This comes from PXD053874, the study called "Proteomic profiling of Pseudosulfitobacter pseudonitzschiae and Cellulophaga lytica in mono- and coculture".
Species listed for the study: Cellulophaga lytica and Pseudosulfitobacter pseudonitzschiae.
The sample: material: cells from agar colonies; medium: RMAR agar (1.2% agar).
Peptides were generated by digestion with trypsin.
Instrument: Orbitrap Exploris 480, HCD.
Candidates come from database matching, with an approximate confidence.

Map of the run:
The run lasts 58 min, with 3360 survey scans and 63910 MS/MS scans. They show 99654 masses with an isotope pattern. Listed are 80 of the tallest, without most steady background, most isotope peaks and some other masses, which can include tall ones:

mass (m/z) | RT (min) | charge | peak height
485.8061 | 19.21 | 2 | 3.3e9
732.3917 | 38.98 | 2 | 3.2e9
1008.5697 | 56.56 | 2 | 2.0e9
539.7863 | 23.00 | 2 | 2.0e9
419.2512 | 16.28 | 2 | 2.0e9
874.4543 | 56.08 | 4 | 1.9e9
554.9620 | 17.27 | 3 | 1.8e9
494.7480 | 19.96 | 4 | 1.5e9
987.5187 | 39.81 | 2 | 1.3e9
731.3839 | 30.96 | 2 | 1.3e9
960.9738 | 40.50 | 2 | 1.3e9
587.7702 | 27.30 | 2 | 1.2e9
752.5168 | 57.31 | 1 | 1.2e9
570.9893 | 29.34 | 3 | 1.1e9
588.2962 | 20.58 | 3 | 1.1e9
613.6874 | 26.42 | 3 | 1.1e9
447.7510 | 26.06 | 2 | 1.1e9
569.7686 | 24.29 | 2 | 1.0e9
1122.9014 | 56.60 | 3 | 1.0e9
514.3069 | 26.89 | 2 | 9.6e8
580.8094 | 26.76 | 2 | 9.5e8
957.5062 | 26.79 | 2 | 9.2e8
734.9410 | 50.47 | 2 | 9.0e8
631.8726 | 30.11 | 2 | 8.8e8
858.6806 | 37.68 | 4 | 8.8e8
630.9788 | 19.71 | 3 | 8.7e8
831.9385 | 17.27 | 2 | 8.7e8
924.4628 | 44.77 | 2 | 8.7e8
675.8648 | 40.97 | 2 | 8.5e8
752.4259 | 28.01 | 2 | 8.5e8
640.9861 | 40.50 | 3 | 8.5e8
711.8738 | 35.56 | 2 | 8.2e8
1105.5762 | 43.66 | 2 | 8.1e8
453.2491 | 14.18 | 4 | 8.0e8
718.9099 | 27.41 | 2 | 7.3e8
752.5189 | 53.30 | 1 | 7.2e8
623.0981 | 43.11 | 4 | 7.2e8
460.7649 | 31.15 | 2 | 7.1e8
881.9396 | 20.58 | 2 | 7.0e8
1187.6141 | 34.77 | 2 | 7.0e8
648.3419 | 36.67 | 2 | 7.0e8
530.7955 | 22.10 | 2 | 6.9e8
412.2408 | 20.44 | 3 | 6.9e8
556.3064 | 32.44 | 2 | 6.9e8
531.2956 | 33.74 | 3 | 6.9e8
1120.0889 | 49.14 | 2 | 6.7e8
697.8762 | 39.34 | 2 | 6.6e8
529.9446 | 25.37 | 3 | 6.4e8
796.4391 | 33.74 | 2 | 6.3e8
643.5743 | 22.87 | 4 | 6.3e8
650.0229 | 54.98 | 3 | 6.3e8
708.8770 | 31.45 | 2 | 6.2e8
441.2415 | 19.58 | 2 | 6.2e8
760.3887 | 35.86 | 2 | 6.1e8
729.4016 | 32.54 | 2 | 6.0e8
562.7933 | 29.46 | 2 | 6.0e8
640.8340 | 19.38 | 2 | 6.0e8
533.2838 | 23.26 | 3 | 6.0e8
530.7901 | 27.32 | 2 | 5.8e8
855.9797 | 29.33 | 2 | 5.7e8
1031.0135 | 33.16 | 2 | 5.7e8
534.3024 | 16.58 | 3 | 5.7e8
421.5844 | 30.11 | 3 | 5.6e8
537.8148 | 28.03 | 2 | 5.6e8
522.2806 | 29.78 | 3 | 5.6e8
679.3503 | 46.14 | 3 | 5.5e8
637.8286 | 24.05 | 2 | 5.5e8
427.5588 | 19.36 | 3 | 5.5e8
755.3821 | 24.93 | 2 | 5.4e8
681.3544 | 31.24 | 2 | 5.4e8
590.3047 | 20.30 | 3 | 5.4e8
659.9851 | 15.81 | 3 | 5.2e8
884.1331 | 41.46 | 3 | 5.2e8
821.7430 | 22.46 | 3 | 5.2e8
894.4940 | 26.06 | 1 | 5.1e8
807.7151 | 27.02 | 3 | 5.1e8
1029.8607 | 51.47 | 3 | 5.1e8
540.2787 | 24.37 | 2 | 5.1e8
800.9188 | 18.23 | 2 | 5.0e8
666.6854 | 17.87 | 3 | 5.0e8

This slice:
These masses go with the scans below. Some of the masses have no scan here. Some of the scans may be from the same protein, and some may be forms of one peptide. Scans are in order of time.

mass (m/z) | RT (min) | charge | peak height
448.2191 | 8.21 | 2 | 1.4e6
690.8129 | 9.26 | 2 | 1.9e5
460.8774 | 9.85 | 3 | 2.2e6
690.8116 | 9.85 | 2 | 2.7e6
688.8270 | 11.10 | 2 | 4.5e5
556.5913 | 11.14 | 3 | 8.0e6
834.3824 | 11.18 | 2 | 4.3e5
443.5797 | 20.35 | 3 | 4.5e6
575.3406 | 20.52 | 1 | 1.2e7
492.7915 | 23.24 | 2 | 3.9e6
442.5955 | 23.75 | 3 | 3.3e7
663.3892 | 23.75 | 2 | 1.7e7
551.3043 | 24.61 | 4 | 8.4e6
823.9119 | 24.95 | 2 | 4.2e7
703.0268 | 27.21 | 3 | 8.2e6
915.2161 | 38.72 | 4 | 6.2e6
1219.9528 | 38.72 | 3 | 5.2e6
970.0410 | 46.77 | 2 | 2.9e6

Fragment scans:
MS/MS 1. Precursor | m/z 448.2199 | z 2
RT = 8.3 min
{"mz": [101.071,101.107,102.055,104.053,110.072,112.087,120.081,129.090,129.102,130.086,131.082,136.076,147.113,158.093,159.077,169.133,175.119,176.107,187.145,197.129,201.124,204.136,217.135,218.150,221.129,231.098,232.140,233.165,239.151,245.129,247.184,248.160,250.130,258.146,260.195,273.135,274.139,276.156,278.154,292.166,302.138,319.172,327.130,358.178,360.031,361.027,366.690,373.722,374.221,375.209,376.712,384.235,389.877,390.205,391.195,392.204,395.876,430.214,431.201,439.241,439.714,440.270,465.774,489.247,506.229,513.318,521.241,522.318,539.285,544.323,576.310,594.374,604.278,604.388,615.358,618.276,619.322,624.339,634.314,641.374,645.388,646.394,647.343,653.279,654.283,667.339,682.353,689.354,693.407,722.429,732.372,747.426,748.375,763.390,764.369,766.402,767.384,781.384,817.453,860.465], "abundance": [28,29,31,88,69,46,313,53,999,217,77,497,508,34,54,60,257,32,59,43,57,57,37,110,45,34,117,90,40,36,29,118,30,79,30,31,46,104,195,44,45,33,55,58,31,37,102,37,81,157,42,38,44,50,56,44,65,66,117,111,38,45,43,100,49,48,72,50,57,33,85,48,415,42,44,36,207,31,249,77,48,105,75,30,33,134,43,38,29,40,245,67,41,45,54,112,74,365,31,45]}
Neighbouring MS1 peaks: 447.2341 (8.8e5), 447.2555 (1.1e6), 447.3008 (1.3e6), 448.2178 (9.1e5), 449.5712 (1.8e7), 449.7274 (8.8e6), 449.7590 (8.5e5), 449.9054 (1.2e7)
Labelled peaks:
y(1) +K	147.113
y(2) +M	278.154
y(3) +P	375.209
y(4) +N	489.247
y(4) 2+	245.129
y(5) +D	604.278
y(6) +K	732.372
y(6) 2+	366.690
b(2) +YK	292.166
b(4) +DN	521.241
y(1)-H2O	129.102
y(1)-NH3	130.086
y(3)-NH3	358.178
p-NH3 2+	439.714
DNP internal	327.130
immonium K	101.107
immonium M	104.053
immonium Y	136.076
Putative peptide: YKDNPMK [99%]
Source protein: Membrane protein insertase YidC (yidC, F0RH16)

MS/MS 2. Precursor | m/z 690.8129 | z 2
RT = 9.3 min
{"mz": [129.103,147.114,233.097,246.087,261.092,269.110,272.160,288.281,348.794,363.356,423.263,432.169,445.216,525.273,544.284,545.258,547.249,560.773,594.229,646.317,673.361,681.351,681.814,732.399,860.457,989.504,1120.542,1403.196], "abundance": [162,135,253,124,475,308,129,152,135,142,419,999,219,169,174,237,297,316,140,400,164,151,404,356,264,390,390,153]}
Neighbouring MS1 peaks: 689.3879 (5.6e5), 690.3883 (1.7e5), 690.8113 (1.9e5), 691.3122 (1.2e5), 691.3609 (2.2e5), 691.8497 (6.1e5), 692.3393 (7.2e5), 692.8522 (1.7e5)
Labelled peaks:
y(1) +K	147.114
y(6)	732.399
y(7) +Q	860.457
y(8) +E	989.504
y(9) +M	1120.542
y(9) 2+	560.773
b(2) +EM	261.092
y(1)-H2O	129.103
a(2)	233.097
p-H2O 2+	681.814
Putative peptide: EMMEQAEEQKK [99%]
Source protein: Membrane protein insertase YidC (yidC, F0RH16)

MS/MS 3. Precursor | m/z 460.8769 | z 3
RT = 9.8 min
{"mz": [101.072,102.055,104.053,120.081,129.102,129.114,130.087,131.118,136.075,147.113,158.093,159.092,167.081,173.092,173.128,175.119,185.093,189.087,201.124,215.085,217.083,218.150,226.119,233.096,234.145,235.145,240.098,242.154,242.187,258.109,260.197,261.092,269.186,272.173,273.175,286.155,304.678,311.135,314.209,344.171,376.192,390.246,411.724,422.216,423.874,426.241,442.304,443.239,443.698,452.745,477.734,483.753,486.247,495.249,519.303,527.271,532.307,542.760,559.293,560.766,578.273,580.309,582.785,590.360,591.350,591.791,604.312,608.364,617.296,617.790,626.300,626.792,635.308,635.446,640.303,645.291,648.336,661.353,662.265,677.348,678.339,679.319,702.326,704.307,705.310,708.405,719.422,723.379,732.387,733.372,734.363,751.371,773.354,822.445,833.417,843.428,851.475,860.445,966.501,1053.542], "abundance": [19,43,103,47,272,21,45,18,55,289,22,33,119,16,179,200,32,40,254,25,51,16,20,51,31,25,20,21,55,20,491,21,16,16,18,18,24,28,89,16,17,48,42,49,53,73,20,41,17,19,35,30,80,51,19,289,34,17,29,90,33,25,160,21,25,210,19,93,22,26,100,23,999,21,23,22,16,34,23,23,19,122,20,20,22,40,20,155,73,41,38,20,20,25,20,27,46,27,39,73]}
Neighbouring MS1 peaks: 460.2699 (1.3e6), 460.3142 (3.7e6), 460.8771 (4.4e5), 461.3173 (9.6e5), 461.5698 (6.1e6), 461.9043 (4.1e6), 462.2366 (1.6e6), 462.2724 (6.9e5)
The same neutral mass as scan 2, at another charge. Recurring here: scan 2's b(2), y(1), y(6), y(7) and y(9) 2+.
Labelled peaks:
y(1) +K	147.113
y(4) +EQK	532.307
y(5) +E	661.353
y(6) +A	732.387
y(7) +Q	860.445
y(8) 2+ +E	495.249
y(9) 2+ +M	560.766
y(10) 2+ +M	626.300
b(2) +EM	261.092
y(1)-H2O	129.102
y(1)-NH3	130.087
y(7)-NH3	843.428
y(7)-NH3 2+	422.216
y(8)-H2O 2+	486.247
y(10)-H2O 2+	617.296
a(1)	102.055
a(2)	233.096
immonium Q	101.072
immonium M	104.053
Putative peptide: EMMEQAEEQKK [99%]
Source protein: Membrane protein insertase YidC (yidC, F0RH16)
Probably co-isolated: ISESDKDFASKR (3+), giving y(1) 175.119, b(2) 201.124, y(3) 390.246, y(6) 723.379, y(7) 851.475, y(8) 966.501

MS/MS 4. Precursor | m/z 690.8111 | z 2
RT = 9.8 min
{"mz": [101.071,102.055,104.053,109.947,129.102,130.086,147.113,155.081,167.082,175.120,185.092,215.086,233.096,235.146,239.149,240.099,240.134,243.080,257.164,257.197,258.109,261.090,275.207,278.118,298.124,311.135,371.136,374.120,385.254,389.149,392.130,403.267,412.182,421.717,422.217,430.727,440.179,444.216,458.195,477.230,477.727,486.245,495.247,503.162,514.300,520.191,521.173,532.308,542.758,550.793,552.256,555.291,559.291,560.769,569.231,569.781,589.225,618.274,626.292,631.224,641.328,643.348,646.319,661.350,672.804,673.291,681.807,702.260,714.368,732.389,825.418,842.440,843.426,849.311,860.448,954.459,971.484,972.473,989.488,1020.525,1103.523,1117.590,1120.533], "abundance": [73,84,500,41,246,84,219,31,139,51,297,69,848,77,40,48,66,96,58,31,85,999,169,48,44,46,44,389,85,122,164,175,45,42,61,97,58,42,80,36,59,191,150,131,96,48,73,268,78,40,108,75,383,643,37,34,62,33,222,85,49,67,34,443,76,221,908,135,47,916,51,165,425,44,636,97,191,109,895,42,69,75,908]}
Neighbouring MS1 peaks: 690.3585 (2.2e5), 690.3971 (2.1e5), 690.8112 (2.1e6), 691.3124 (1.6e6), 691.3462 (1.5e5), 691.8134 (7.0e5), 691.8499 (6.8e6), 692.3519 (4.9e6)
The same neutral mass as scan 3, at another charge and at about the same time. The peaks in common include scan 3's y(1), y(4), y(5), y(6), y(7), y(8) 2+, y(9) 2+ and y(10) 2+.
Labelled peaks:
y(1) +K	147.113
y(2) +K	275.207
y(3) +Q	403.267
y(4) +E	532.308
y(5) +E	661.350
y(6) +A	732.389
y(7) +Q	860.448
y(7) 2+	430.727
y(8) +E	989.488
y(8) 2+	495.247
y(9) +M	1120.533
y(9) 2+	560.769
y(10) 2+ +M	626.292
b(2) +EM	261.090
b(3) +M	392.130
b(4) +E	521.173
b(7) +QAE	849.311
y(1)-H2O	129.102
y(1)-NH3	130.086
y(2)-H2O	257.197
y(3)-H2O	385.254
y(4)-H2O	514.300
y(7)-H2O	842.440
y(7)-NH3	843.426
y(7)-H2O 2+	421.717
y(7)-NH3 2+	422.217
y(8)-H2O	971.484
y(8)-H2O 2+	486.245
y(9)-NH3 2+	552.256
b(2)-H2O	243.080
b(3)-H2O	374.120
b(4)-H2O	503.162
b(5)-H2O	631.224
b(6)-H2O	702.260
a(1)	102.055
a(2)	233.096
p-H2O 2+	681.807
EQ-H2O internal	240.099
EQ internal	258.109
MEQ-H2O internal	371.136
MEQ internal	389.149
MMEQ internal	520.191
immonium Q	101.071
immonium M	104.053
Putative peptide: EMMEQAEEQKK [99%]
Source protein: Membrane protein insertase YidC (yidC, F0RH16)

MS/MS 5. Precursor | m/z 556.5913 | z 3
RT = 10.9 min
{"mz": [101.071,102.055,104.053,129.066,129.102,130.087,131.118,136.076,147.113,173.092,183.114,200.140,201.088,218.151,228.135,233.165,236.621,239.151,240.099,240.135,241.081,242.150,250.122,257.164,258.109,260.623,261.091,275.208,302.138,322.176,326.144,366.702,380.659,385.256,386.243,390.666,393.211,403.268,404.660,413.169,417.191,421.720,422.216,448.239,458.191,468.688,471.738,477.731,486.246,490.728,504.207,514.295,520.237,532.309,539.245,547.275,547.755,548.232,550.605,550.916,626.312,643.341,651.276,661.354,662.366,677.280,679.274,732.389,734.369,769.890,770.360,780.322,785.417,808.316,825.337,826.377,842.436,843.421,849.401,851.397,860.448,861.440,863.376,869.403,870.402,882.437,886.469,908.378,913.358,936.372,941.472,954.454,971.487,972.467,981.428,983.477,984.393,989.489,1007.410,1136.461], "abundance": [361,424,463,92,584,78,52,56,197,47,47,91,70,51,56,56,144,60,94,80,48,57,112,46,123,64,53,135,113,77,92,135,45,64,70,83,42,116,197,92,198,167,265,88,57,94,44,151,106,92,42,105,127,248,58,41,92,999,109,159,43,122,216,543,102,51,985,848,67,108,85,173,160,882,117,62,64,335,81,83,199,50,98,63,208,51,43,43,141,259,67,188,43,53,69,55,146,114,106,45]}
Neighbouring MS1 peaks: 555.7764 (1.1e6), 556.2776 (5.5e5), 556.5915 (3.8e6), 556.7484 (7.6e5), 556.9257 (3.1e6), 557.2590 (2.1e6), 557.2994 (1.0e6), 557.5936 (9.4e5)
Relative to scan 2, the neutral mass is about 287.14 Da heavier. Recurring here: that scan's y(1), y(6), y(7) and y(8). Shifted by that mass: scan 2's b(2) to 548.232 (b(4) here).
Labelled peaks:
y(1) +K	147.113
y(2) +K	275.208
y(3) +Q	403.268
y(4) +E	532.309
y(5) +E	661.354
y(6) +A	732.389
y(6) 2+	366.702
y(7) +Q	860.448
y(8) +E	989.489
b(3) +MRE	417.191
b(4) +M	548.232
b(5) +M	679.274
b(6) +E	808.316
b(6) 2+	404.660
b(7) +Q	936.372
b(7) 2+	468.688
b(8) +A	1007.410
b(8) 2+	504.207
b(9) +E	1136.461
y(1)-H2O	129.102
y(1)-NH3	130.087
y(3)-H2O	385.256
y(3)-NH3	386.243
y(4)-H2O	514.295
y(5)-H2O	643.341
y(5)-H2O 2+	322.176
y(7)-H2O	842.436
y(7)-NH3	843.421
y(7)-H2O 2+	421.720
y(7)-NH3 2+	422.216
y(8)-H2O	971.487
y(8)-NH3	972.467
y(8)-H2O 2+	486.246
a(4)	520.237
a(5)	651.276
a(6)	780.322
a(7)	908.378
p-NH3 3+	550.916
AE-CO internal	173.092
AE internal	201.088
EQ-H2O internal	240.099
EQ internal	258.109
EM internal	261.091
EQAE internal	458.191
immonium Q	101.071
immonium E	102.055
immonium M	104.053
Putative peptide: MREMMEQAEEQKK [99%]
Source protein: Membrane protein insertase YidC (yidC, F0RH16)

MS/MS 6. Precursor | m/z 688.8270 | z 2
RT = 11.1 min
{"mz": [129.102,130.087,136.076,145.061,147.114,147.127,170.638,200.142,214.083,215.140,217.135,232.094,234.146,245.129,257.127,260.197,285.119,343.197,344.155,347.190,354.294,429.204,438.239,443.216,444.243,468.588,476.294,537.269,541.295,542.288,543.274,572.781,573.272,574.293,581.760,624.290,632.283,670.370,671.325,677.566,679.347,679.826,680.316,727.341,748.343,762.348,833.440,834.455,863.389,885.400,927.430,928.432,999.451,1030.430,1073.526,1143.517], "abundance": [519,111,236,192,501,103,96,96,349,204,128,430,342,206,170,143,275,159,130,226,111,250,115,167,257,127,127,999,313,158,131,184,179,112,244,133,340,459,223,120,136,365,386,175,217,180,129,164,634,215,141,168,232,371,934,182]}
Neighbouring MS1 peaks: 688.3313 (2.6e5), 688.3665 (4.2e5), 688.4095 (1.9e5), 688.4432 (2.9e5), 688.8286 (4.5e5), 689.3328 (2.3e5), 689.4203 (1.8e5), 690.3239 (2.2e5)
Labelled peaks:
y(1) +K	147.114
y(2) +S	234.146
y(7)	748.343
y(8) +H	885.400
y(8) 2+	443.216
y(9) +N	999.451
y(10) 2+ +Y	581.760
y(11) 2+ +T	632.283
b(2) +LT	215.140
b(9)	1030.430
b(10) +I	1143.517
y(1)-H2O	129.102
y(1)-NH3	130.087
y(4)-NH3	444.243
p-H2O 2+	679.826
p-NH3 2+	680.316
immonium Y	136.076
Putative peptide: LTYNHDDGNISK [99%]
Source protein: Membrane protein insertase YidC (yidC, F0RH16)
Probably co-isolated: SGSAPITHYDAEK (2+), giving b(2) 145.061, b(3) 232.094, y(6) 762.348, y(7) 863.389, y(9) 1073.526

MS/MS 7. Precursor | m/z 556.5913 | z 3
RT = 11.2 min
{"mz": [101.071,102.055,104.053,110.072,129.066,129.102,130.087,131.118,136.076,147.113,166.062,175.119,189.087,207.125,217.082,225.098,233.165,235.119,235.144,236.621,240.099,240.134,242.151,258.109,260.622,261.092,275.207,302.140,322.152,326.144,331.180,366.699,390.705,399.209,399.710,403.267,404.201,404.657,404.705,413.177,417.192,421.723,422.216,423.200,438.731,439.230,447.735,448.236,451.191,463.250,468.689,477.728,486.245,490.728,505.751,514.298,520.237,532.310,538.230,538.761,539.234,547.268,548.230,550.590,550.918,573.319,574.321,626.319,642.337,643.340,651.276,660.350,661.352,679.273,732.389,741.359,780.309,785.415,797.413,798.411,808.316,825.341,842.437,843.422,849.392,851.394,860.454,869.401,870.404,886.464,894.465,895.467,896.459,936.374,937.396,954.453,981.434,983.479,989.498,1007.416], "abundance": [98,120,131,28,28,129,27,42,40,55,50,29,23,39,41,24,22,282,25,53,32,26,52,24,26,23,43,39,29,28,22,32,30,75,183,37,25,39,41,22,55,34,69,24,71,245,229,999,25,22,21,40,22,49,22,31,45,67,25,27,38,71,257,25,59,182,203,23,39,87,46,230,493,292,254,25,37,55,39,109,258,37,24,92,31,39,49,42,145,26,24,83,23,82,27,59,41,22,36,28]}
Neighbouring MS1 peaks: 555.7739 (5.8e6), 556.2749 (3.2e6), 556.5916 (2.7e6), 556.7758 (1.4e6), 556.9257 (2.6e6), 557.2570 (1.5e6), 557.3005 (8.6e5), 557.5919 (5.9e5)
Same precursor as scan 5 and at about the same time. Recurring here: that scan's y(2), y(3), y(4), y(5), y(6), y(6) 2+, y(7) and y(8).
Labelled peaks:
y(1) +K	147.113
y(2) +K	275.207
y(3) +Q	403.267
y(4) +E	532.310
y(5) +E	661.352
y(5) 2+	331.180
y(6) +A	732.389
y(6) 2+	366.699
y(7) +Q	860.454
y(8) +E	989.498
b(3) +MRE	417.192
b(4) +M	548.230
b(5) +M	679.273
b(6) +E	808.316
b(6) 2+	404.657
b(7) +Q	936.374
b(7) 2+	468.689
b(8) +A	1007.416
y(1)-H2O	129.102
y(1)-NH3	130.087
y(4)-H2O	514.298
y(5)-H2O	643.340
y(7)-H2O	842.437
y(7)-NH3	843.422
y(7)-H2O 2+	421.723
y(7)-NH3 2+	422.216
y(8)-H2O 2+	486.245
a(4)	520.237
a(5)	651.276
p-H2O 3+	550.590
p-NH3 3+	550.918
immonium Q	101.071
immonium E	102.055
immonium M	104.053
Putative peptide: MREMMEQAEEQKK [99%]
Source protein: Membrane protein insertase YidC (yidC, F0RH16)
Probably co-isolated: TDPHSPGMIR (2+), giving y(1) 175.119, b(2) 217.082, b(4) 451.191, b(5) 538.230, y(5) 573.319, y(6) 660.350, y(7) 797.413, y(8) 894.465

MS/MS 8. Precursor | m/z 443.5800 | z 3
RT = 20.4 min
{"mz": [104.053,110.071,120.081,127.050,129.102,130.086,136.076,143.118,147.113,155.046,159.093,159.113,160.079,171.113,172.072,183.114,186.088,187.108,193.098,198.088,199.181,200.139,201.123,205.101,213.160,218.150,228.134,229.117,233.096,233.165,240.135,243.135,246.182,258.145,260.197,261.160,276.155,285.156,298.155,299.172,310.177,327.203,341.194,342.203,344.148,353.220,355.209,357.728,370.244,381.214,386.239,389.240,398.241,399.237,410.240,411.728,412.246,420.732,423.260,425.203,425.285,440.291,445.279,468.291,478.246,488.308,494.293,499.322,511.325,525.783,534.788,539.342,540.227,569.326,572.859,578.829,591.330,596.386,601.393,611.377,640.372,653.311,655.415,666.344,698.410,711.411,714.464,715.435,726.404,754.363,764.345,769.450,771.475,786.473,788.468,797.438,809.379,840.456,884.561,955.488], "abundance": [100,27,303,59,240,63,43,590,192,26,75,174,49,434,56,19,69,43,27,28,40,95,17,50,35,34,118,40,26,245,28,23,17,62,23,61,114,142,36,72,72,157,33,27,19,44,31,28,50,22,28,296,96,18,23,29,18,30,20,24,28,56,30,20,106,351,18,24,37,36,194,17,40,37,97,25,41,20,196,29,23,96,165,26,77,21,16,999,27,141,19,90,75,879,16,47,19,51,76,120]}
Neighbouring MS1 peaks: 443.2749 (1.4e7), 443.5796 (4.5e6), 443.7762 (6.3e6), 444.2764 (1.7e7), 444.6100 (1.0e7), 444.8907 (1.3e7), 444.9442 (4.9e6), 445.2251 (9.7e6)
Labelled peaks:
y(1) +K	147.113
y(2) +A	218.150
y(3) +H	355.209
y(4) +I	468.291
y(5) +K	596.386
y(6) +D	711.411
y(7) +E	840.456
y(7) 2+	420.732
y(8) +D	955.488
y(8) 2+	478.246
y(9) 2+ +I	534.788
y(10) 2+ +I	591.330
b(2) +FI	261.160
y(1)-H2O	129.102
y(1)-NH3	130.086
y(2)-H2O	200.139
y(2)-NH3	201.123
y(7)-H2O 2+	411.728
y(9)-H2O 2+	525.783
a(2)	233.165
immonium H	110.071
immonium F	120.081
Putative peptide: FIIDEDKIHAK [99%]
Source protein: Membrane protein insertase YidC (yidC, F0RH16)
Probably co-isolated: VANIVLEK (2+), giving b(2) 171.113, y(2) 276.155, b(3) 285.156, y(3) 389.240, b(4) 398.241, y(4) 488.308, y(5) 601.393, y(6) 715.435, y(7) 786.473

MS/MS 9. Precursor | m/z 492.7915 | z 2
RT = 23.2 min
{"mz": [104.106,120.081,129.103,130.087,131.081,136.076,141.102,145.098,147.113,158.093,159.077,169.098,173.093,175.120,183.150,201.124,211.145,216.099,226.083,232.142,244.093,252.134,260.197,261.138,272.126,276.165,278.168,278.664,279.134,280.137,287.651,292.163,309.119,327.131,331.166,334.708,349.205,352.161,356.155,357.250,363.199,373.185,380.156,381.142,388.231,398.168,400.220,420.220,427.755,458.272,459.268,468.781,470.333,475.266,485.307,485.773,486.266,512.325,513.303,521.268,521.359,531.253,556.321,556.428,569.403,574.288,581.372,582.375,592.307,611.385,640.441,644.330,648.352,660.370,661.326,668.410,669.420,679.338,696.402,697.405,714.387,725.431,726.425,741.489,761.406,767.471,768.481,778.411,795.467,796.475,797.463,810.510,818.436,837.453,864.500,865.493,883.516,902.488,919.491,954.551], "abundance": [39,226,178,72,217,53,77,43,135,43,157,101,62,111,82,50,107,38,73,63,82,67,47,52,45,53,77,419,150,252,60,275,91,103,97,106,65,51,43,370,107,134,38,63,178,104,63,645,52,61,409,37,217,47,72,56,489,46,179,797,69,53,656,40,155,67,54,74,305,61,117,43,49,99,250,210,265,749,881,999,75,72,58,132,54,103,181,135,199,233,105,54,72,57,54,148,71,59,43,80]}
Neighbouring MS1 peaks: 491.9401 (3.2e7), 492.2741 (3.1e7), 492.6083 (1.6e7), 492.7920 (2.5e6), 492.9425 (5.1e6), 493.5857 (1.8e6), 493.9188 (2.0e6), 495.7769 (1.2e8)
Labelled peaks:
y(1) +K	147.113
y(2) +L	260.197
y(3) +P	357.250
y(4) +L	470.333
y(5) +V	569.403
y(6) +A	640.441
y(7) +T	741.489
b(2) +EN	244.093
y(1)-H2O	129.103
y(1)-NH3	130.087
b(2)-H2O	226.083
b(3)-H2O	327.131
b(4)-H2O	398.168
a(2)	216.099
Putative peptide: ENTAVLPLK [90%]
Source protein: Membrane protein insertase YidC (yidC, F0RH16)
Probably co-isolated: DTRIPLVSATGSTR (3+), giving y(1) 175.120, y(2) 276.165, y(3) 363.199, b(3) 373.185, y(4) 420.220, b(4) 486.266, y(5) 521.268, y(6) 592.307, y(7) 679.338, b(6) 696.402, y(8) 778.411

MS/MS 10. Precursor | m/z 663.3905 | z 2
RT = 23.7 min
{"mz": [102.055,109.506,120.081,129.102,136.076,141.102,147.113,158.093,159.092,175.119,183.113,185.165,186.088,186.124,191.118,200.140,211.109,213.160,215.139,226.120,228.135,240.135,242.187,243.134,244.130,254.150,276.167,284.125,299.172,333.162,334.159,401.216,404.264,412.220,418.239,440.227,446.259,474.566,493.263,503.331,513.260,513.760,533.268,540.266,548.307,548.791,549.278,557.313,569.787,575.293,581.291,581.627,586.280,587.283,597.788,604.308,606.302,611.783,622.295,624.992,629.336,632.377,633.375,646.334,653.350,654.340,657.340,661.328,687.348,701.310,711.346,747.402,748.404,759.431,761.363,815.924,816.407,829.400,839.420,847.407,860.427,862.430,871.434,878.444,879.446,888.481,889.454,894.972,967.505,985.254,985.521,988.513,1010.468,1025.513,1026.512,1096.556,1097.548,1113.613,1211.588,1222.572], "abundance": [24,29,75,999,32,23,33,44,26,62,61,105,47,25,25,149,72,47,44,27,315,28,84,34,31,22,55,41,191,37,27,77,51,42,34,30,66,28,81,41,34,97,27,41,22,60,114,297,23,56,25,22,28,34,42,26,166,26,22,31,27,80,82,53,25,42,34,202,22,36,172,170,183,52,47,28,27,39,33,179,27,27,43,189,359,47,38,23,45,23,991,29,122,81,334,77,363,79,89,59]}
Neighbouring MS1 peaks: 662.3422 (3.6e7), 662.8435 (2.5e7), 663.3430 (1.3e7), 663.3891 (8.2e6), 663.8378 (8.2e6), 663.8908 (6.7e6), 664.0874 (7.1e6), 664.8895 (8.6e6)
Labelled peaks:
y(1) +K	147.113
y(4) +LGE	446.259
y(5) +E	575.293
y(6) +A	646.334
y(7) +I	759.431
y(8) +E	888.481
y(9) +P	985.521
y(9) 2+	493.263
y(10) +K	1113.613
y(10) 2+	557.313
b(2) +VL	213.160
y(1)-H2O	129.102
y(8)-NH3	871.434
y(9)-H2O	967.505
y(10)-H2O 2+	548.307
y(10)-NH3 2+	548.791
a(2)	185.165
PEIAE internal	540.266
PEIAEL internal	653.350
immonium E	102.055
Putative peptide: VLKPEIAELGEK [99%]
Source protein: Membrane protein insertase YidC (yidC, F0RH16)
Probably co-isolated: INAFMDEVKTR (2+), giving y(1) 175.119, b(2) 228.135, y(2) 276.167, b(3) 299.172, y(3) 404.264, y(4) 503.331, y(5) 632.377, y(6) 747.402, y(7) 878.444, y(8) 1025.513

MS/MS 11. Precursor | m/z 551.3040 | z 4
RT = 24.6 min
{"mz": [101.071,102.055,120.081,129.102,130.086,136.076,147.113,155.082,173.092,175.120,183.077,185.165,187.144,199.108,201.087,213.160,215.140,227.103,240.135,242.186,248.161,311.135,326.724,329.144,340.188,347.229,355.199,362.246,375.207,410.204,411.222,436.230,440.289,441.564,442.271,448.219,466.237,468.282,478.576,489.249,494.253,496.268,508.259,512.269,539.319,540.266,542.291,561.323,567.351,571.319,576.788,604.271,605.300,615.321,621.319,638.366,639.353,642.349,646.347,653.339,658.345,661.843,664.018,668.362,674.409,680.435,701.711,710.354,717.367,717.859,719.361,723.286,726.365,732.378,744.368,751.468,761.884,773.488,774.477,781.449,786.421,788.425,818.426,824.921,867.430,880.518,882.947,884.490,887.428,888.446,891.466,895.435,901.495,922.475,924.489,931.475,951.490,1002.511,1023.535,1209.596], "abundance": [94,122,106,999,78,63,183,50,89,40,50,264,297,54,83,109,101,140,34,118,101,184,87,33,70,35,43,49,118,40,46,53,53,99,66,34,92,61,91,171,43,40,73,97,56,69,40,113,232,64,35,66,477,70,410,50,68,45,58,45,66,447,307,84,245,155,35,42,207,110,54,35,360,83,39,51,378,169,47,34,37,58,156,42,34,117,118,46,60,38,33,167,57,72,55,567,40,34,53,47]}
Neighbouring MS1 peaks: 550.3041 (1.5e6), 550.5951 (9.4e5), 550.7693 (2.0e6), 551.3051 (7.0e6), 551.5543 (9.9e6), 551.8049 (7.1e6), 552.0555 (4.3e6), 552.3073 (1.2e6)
Against scan 10, the neutral mass is about 876.42 Da heavier. Shared peaks include that scan's b(2) and y(1). Shifted by that mass, divided by the ion's charge: scan 10's y(9) 2+ to 931.475 (y(16) 2+ here).
Labelled peaks:
y(1) +K	147.113
y(3) +PM	375.207
y(4) +N	489.249
y(5) +D	604.271
y(6) +K	732.378
y(7) +Y	895.435
y(7) 2+	448.219
y(8) +K	1023.535
y(8) 2+	512.269
y(9) 2+ +E	576.788
y(10) +G	1209.596
y(10) 2+	605.300
y(11) 2+ +L	661.843
y(11) 3+	441.564
y(12) 2+ +E	726.365
y(13) 2+ +A	761.884
y(13) 3+	508.259
y(14) 2+ +I	818.426
y(15) 2+ +E	882.947
y(16) 2+ +P	931.475
y(16) 3+	621.319
y(16) 4+	466.237
y(17) 3+ +K	664.018
y(18) 3+ +L	701.711
b(2) +VL	213.160
b(5) +KPE	567.351
b(6) +I	680.435
b(7) +A	751.468
b(8) +E	880.518
b(17) 3+	642.349
y(1)-H2O	129.102
y(1)-NH3	130.086
y(16)-H2O 2+	922.475
a(2)	185.165
AE-CO internal	173.092
AE-H2O internal	183.077
PE-CO internal	199.108
AE internal	201.087
PE internal	227.103
LK internal	242.186
PEI internal	340.188
KPE internal	355.199
PEIA internal	411.222
LKPE internal	468.282
PEIAE internal	540.266
immonium E	102.055
immonium Y	136.076
Putative peptide: VLKPEIAELGEKYKDNPMK [99%]
Source protein: Membrane protein insertase YidC (yidC, F0RH16)

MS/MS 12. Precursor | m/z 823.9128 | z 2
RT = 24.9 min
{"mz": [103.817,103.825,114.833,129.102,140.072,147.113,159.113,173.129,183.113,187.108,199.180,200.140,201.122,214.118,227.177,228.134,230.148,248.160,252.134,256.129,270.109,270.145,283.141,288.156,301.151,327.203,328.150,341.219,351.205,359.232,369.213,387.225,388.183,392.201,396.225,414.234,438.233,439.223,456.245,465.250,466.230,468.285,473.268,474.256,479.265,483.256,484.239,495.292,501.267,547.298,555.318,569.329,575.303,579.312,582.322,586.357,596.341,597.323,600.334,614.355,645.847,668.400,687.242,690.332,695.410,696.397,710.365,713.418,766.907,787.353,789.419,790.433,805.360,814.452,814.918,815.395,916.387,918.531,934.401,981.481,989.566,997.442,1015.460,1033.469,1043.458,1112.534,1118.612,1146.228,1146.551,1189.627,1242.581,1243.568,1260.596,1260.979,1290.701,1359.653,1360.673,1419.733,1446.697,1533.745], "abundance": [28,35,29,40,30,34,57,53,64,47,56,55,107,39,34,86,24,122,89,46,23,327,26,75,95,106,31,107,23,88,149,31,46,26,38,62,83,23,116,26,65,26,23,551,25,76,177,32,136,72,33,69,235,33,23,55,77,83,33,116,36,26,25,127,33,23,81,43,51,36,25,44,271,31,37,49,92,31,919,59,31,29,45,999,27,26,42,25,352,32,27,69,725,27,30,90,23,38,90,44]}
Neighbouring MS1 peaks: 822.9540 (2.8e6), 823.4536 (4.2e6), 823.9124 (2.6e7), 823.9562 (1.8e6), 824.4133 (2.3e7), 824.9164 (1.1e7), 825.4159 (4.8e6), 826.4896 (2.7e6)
Labelled peaks:
y(1) +K	147.113
y(2) +T	248.160
y(4) +PE	474.256
y(5) +T	575.303
y(6) +D	690.332
y(7) +D	805.360
y(8) +E	934.401
y(9) +V	1033.469
y(10) +L	1146.551
y(11) +N	1260.596
y(12) +V	1359.653
y(13) +S	1446.697
y(14) +S	1533.745
b(2) +LS	201.122
b(3) +S	288.156
b(4) +V	387.225
b(5) +N	501.267
b(6) +L	614.355
b(7) +V	713.418
y(1)-H2O	129.102
y(2)-H2O	230.148
y(4)-H2O	456.245
y(7)-H2O	787.353
y(8)-H2O	916.387
y(9)-H2O	1015.460
y(11)-H2O	1242.581
y(11)-NH3	1243.568
b(2)-H2O	183.113
b(3)-H2O	270.145
b(4)-H2O	369.213
b(5)-H2O	483.256
b(5)-NH3	484.239
b(6)-H2O	596.341
b(6)-NH3	597.323
b(7)-H2O	695.410
b(7)-NH3	696.397
a(2)	173.129
a(4)	359.232
a(6)	586.357
p-NH3 2+	815.395
SV-CO internal	159.113
SV internal	187.108
NL-CO internal	200.140
VN internal	214.118
NL internal	228.134
SVN-H2O internal	283.141
SVN internal	301.151
VNL internal	327.203
TPE internal	328.150
SSVN internal	388.183
SVNL internal	414.234
Putative peptide: LSSVNLVEDDTPETK [99%]
Source protein: Membrane protein insertase YidC (yidC, F0RH16)

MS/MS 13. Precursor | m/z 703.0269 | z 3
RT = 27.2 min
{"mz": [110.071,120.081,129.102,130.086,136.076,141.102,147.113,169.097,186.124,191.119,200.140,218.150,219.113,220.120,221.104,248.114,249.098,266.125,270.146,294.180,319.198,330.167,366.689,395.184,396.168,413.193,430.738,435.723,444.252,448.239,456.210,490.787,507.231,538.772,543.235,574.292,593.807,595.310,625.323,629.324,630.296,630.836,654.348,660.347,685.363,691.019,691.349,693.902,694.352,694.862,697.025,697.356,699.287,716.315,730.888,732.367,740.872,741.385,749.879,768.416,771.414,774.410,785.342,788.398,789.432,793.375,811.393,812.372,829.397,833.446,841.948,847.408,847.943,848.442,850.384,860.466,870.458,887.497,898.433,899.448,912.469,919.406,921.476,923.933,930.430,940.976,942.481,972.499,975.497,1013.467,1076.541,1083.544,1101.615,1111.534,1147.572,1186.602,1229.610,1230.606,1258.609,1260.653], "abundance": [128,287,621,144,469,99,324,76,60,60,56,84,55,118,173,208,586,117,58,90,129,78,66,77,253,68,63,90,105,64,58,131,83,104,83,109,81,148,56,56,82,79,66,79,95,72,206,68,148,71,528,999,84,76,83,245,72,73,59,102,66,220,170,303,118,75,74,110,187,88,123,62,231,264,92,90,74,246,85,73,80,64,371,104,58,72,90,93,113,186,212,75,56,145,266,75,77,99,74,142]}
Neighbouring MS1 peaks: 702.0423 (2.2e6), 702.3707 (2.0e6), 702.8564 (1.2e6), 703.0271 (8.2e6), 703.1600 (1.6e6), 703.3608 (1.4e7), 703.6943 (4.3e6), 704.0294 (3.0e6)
Labelled peaks:
y(1) +K	147.113
y(2) +A	218.150
y(3) +T	319.198
y(4) +E	448.239
y(5) +F	595.310
y(6) +H	732.367
y(6) 2+	366.689
y(7) +K	860.466
y(7) 2+	430.738
y(8) +D	975.497
y(9) +T	1076.541
y(9) 2+	538.772
y(10) +A	1147.572
y(10) 2+	574.292
y(11) +L	1260.653
y(11) 2+	630.836
y(13) 2+ +SI	730.888
y(14) 2+ +S	774.410
y(15) 2+ +F	847.943
y(16) 2+ +F	921.476
b(2) +QH	266.125
b(3) +F	413.193
b(7)	847.408
y(1)-H2O	129.102
y(1)-NH3	130.086
y(2)-H2O	200.140
y(16)-H2O 2+	912.469
b(2)-H2O	248.114
b(2)-NH3	249.098
b(3)-H2O	395.184
b(3)-NH3	396.168
b(4)-NH3	543.235
b(6)-H2O	716.315
b(7)-H2O	829.397
b(8)-H2O	942.481
b(11)-H2O	1229.610
p-H2O 3+	697.025
p-NH3 3+	697.356
immonium H	110.071
immonium F	120.081
y(15) 2+ iso1	848.442
b(11)-H2O iso1	1230.606
Putative peptide: QHFFSSILATDKHFETAK [99%]
Source protein: Membrane protein insertase YidC (yidC, F0RH16)

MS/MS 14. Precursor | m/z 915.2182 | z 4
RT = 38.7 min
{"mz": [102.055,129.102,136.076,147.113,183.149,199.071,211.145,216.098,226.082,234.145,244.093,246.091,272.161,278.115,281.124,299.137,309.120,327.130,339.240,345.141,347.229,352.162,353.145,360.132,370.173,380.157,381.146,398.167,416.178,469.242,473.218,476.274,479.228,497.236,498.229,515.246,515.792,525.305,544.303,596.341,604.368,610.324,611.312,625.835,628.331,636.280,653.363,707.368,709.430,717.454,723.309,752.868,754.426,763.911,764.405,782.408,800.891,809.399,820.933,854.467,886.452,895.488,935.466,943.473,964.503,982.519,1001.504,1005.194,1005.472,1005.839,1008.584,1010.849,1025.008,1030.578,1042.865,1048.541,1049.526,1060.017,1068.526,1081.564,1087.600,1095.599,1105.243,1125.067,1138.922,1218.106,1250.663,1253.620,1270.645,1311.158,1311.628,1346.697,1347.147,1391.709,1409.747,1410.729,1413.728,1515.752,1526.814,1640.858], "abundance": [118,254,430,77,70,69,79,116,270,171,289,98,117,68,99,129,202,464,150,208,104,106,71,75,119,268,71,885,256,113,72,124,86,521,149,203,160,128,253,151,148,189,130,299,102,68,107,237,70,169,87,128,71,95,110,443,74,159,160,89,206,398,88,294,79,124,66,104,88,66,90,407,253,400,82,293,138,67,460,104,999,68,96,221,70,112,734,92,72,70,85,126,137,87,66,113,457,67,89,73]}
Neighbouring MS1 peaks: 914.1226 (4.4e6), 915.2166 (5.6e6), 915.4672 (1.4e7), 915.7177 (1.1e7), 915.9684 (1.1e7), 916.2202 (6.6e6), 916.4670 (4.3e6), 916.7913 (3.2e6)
Labelled peaks:
y(1) +K	147.113
y(2) +S	234.145
y(3) +L	347.229
y(4) +E	476.274
y(5) +K	604.368
y(6) +I	717.454
y(9) +PTD	1030.578
y(9) 2+	515.792
y(10) +G	1087.600
y(10) 2+	544.303
y(11) +Y	1250.663
y(11) 2+	625.835
y(12) +Y	1413.728
y(12) 2+	707.368
y(13) +L	1526.814
y(13) 2+	763.911
y(14) +N	1640.858
y(14) 2+	820.933
y(15) 2+ +M	886.452
y(16) 2+ +N	943.473
y(17) 2+ +Y	1025.008
y(18) 2+ +S	1068.526
y(19) 2+ +L	1125.067
y(21) 2+ +GE	1218.106
y(22) 2+ +A	1253.620
y(27) 2+	1515.752
y(27) 3+	1010.849
y(28) 3+ +L	1048.541
y(29) 3+ +V	1081.564
y(30) 3+ +A	1105.243
y(31) 3+ +T	1138.922
b(2) +EN	244.093
b(3) +T	345.141
b(4) +A	416.178
b(5) +V	515.246
b(6) +L	628.331
y(1)-H2O	129.102
y(18)-NH3 2+	1060.017
b(2)-H2O	226.082
b(3)-H2O	327.130
b(4)-H2O	398.167
b(5)-H2O	497.236
b(6)-H2O	610.324
b(6)-NH3	611.312
b(14)-H2O	1391.709
b(18)-NH3 2+	935.466
a(1)	102.055
a(2)	216.098
LP-CO internal	183.149
LP internal	211.145
NM internal	246.091
TAV internal	272.161
YN internal	278.115
PLK internal	339.240
NMN internal	360.132
NMNL internal	473.218
PLKAD internal	525.305
PLKADA internal	596.341
immonium Y	136.076
Putative peptide: ENTAVLPLKADAGELSYNMNLYYGPTDIKELSK [99%]
Source protein: Membrane protein insertase YidC (yidC, F0RH16)

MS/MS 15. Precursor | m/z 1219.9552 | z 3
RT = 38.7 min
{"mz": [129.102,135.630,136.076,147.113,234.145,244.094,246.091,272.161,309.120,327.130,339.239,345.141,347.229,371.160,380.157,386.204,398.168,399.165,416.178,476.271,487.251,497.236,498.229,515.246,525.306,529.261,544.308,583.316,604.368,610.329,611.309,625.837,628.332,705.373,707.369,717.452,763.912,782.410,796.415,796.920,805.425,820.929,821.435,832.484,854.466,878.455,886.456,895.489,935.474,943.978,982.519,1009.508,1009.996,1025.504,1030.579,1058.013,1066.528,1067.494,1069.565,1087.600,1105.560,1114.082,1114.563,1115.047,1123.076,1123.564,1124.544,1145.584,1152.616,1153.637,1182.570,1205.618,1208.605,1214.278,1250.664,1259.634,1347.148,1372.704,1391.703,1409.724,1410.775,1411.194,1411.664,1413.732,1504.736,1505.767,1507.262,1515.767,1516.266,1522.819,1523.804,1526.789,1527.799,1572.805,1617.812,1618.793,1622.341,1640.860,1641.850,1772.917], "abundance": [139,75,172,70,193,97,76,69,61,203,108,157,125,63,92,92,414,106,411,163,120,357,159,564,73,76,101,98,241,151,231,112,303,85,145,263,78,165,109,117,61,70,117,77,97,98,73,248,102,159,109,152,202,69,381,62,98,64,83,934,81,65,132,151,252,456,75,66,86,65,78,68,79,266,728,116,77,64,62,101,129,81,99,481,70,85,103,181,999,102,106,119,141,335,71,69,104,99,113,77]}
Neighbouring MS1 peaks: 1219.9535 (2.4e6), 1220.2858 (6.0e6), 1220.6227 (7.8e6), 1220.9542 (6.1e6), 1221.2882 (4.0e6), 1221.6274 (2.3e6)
The same neutral mass as scan 14, in a different charge state and at about the same time. Shared peaks include that scan's y(11) 2+, y(12), y(12) 2+, y(13) 2+, y(14), y(14) 2+, y(15) 2+ and y(27) 2+.
Labelled peaks:
y(1) +K	147.113
y(2) +S	234.145
y(3) +L	347.229
y(4) +E	476.271
y(5) +K	604.368
y(6) +I	717.452
y(7) +D	832.484
y(9) +PT	1030.579
y(10) +G	1087.600
y(10) 2+	544.308
y(11) +Y	1250.664
y(11) 2+	625.837
y(12) +Y	1413.732
y(12) 2+	707.369
y(13) 2+ +L	763.912
y(14) +N	1640.860
y(14) 2+	820.929
y(15) 2+ +M	886.456
y(27) 2+	1515.767
b(2) +EN	244.094
b(3) +T	345.141
b(4) +A	416.178
b(5) +V	515.246
b(6) +L	628.332
b(11)	1152.616
b(14) +AGE	1409.724
b(14) 2+	705.373
b(15) +L	1522.819
b(16) 2+ +S	805.425
b(17) +Y	1772.917
b(18) 2+ +N	943.978
b(19) 2+ +M	1009.508
b(20) 2+ +N	1066.528
b(21) 2+ +L	1123.076
y(1)-H2O	129.102
y(27)-NH3 2+	1507.262
b(3)-H2O	327.130
b(4)-H2O	398.168
b(5)-H2O	497.236
b(6)-H2O	610.329
b(6)-NH3	611.309
b(8)-NH3	821.435
b(14)-H2O	1391.703
b(15)-NH3	1505.767
b(16)-H2O 2+	796.415
b(16)-NH3 2+	796.920
b(17)-NH3 2+	878.455
b(18)-NH3 2+	935.474
b(20)-NH3 2+	1058.013
b(21)-NH3 2+	1114.563
a(5)	487.251
p-NH3 3+	1214.278
NM internal	246.091
TAV internal	272.161
PLK internal	339.239
GPTD internal	371.160
NTAV internal	386.204
PLKAD internal	525.306
immonium Y	136.076
y(14) iso1	1641.850
Putative peptide: ENTAVLPLKADAGELSYNMNLYYGPTDIKELSK [99%]
Source protein: Membrane protein insertase YidC (yidC, F0RH16)

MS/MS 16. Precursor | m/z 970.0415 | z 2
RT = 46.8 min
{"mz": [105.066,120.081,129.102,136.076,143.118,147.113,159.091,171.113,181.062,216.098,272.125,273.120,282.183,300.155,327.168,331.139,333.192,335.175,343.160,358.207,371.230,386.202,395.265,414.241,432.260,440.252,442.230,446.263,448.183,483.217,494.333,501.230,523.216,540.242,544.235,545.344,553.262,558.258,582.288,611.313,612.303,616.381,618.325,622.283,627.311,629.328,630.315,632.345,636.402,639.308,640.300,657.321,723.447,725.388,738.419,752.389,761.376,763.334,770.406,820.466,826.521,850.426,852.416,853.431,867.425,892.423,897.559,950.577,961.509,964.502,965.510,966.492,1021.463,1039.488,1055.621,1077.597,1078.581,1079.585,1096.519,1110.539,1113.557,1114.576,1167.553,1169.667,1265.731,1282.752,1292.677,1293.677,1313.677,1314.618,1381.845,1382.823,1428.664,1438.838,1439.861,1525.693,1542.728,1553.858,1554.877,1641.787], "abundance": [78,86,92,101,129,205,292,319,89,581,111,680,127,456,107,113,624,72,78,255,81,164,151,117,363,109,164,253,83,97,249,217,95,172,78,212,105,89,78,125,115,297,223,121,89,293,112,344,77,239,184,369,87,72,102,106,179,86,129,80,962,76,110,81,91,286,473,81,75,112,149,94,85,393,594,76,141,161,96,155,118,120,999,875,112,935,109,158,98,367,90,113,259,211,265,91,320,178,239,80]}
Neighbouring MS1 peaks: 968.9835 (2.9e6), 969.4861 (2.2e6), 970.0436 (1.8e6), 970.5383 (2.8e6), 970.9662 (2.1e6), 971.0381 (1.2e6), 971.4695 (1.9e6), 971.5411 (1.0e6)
Labelled peaks:
y(1) +K	147.113
y(2) +W	333.192
y(3) +V	432.260
y(4) +L	545.344
y(5) +A	616.381
y(7) +PI	826.521
y(8) +A	897.559
y(10) +SA	1055.621
y(11) +N	1169.667
y(12) +L	1282.752
y(14) +GV	1438.838
y(15) +N(+0.98)	1553.858
b(2) +SQ	216.098
b(3) +G	273.120
b(4) +L	386.202
b(5) +N(+0.98)	501.230
b(6) +G	558.258
b(7) +V	657.321
b(8) +L	770.406
b(12)	1113.557
y(1)-H2O	129.102
y(12)-NH3	1265.731
b(5)-H2O	483.217
b(6)-H2O	540.242
b(7)-H2O	639.308
b(7)-NH3	640.300
b(8)-H2O	752.389
b(9)-NH3	867.425
b(12)-NH3	1096.519
a(4)	358.207
a(7)	629.328
GL-CO internal	143.118
GL internal	171.113
N(+0.98)GV internal	272.125
API internal	282.183
SAAP internal	327.168
GLN(+0.98)G internal	343.160
PIAL internal	395.265
PIALV internal	494.333
immonium W	159.091
Putative peptide: SQGLN(+0.98)GVLNSAAPIALVWK [99%]
Source protein: Membrane protein insertase YidC (yidC, F0RH16)

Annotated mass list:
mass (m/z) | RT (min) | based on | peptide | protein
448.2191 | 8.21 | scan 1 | YKDNPMK | yidC
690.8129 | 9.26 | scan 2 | EMMEQAEEQKK | yidC
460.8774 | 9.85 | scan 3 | EMMEQAEEQKK | yidC
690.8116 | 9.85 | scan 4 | EMMEQAEEQKK | yidC
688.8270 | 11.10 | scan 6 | LTYNHDDGNISK | yidC
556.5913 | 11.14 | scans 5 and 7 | MREMMEQAEEQKK | yidC
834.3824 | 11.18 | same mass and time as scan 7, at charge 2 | MREMMEQAEEQKK | yidC
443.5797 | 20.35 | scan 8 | FIIDEDKIHAK | yidC
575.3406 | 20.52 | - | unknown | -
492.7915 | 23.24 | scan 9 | ENTAVLPLK | yidC
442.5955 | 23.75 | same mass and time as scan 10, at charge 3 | VLKPEIAELGEK | yidC
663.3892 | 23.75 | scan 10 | VLKPEIAELGEK | yidC
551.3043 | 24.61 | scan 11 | VLKPEIAELGEKYKDNPMK | yidC
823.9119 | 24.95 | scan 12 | LSSVNLVEDDTPETK | yidC
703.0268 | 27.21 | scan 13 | QHFFSSILATDKHFETAK | yidC
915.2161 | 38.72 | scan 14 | ENTAVLPLKADAGELSYNMNLYYGPTDIKELSK | yidC
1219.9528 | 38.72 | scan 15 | ENTAVLPLKADAGELSYNMNLYYGPTDIKELSK | yidC
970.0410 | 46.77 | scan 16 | SQGLN(+0.98)GVLNSAAPIALVWK | yidC

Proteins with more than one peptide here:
- Scans 1, 2, 3, 4, 5, 6, 7, 8, 9, 10, 11, 12, 13, 14, 15 and 16: 12 peptides of Membrane protein insertase YidC (yidC, F0RH16). These scans cover residues 200-218, 237-248, 269-301, 305-337, 406-424, 573-583 and 601-613 of its 615 residues.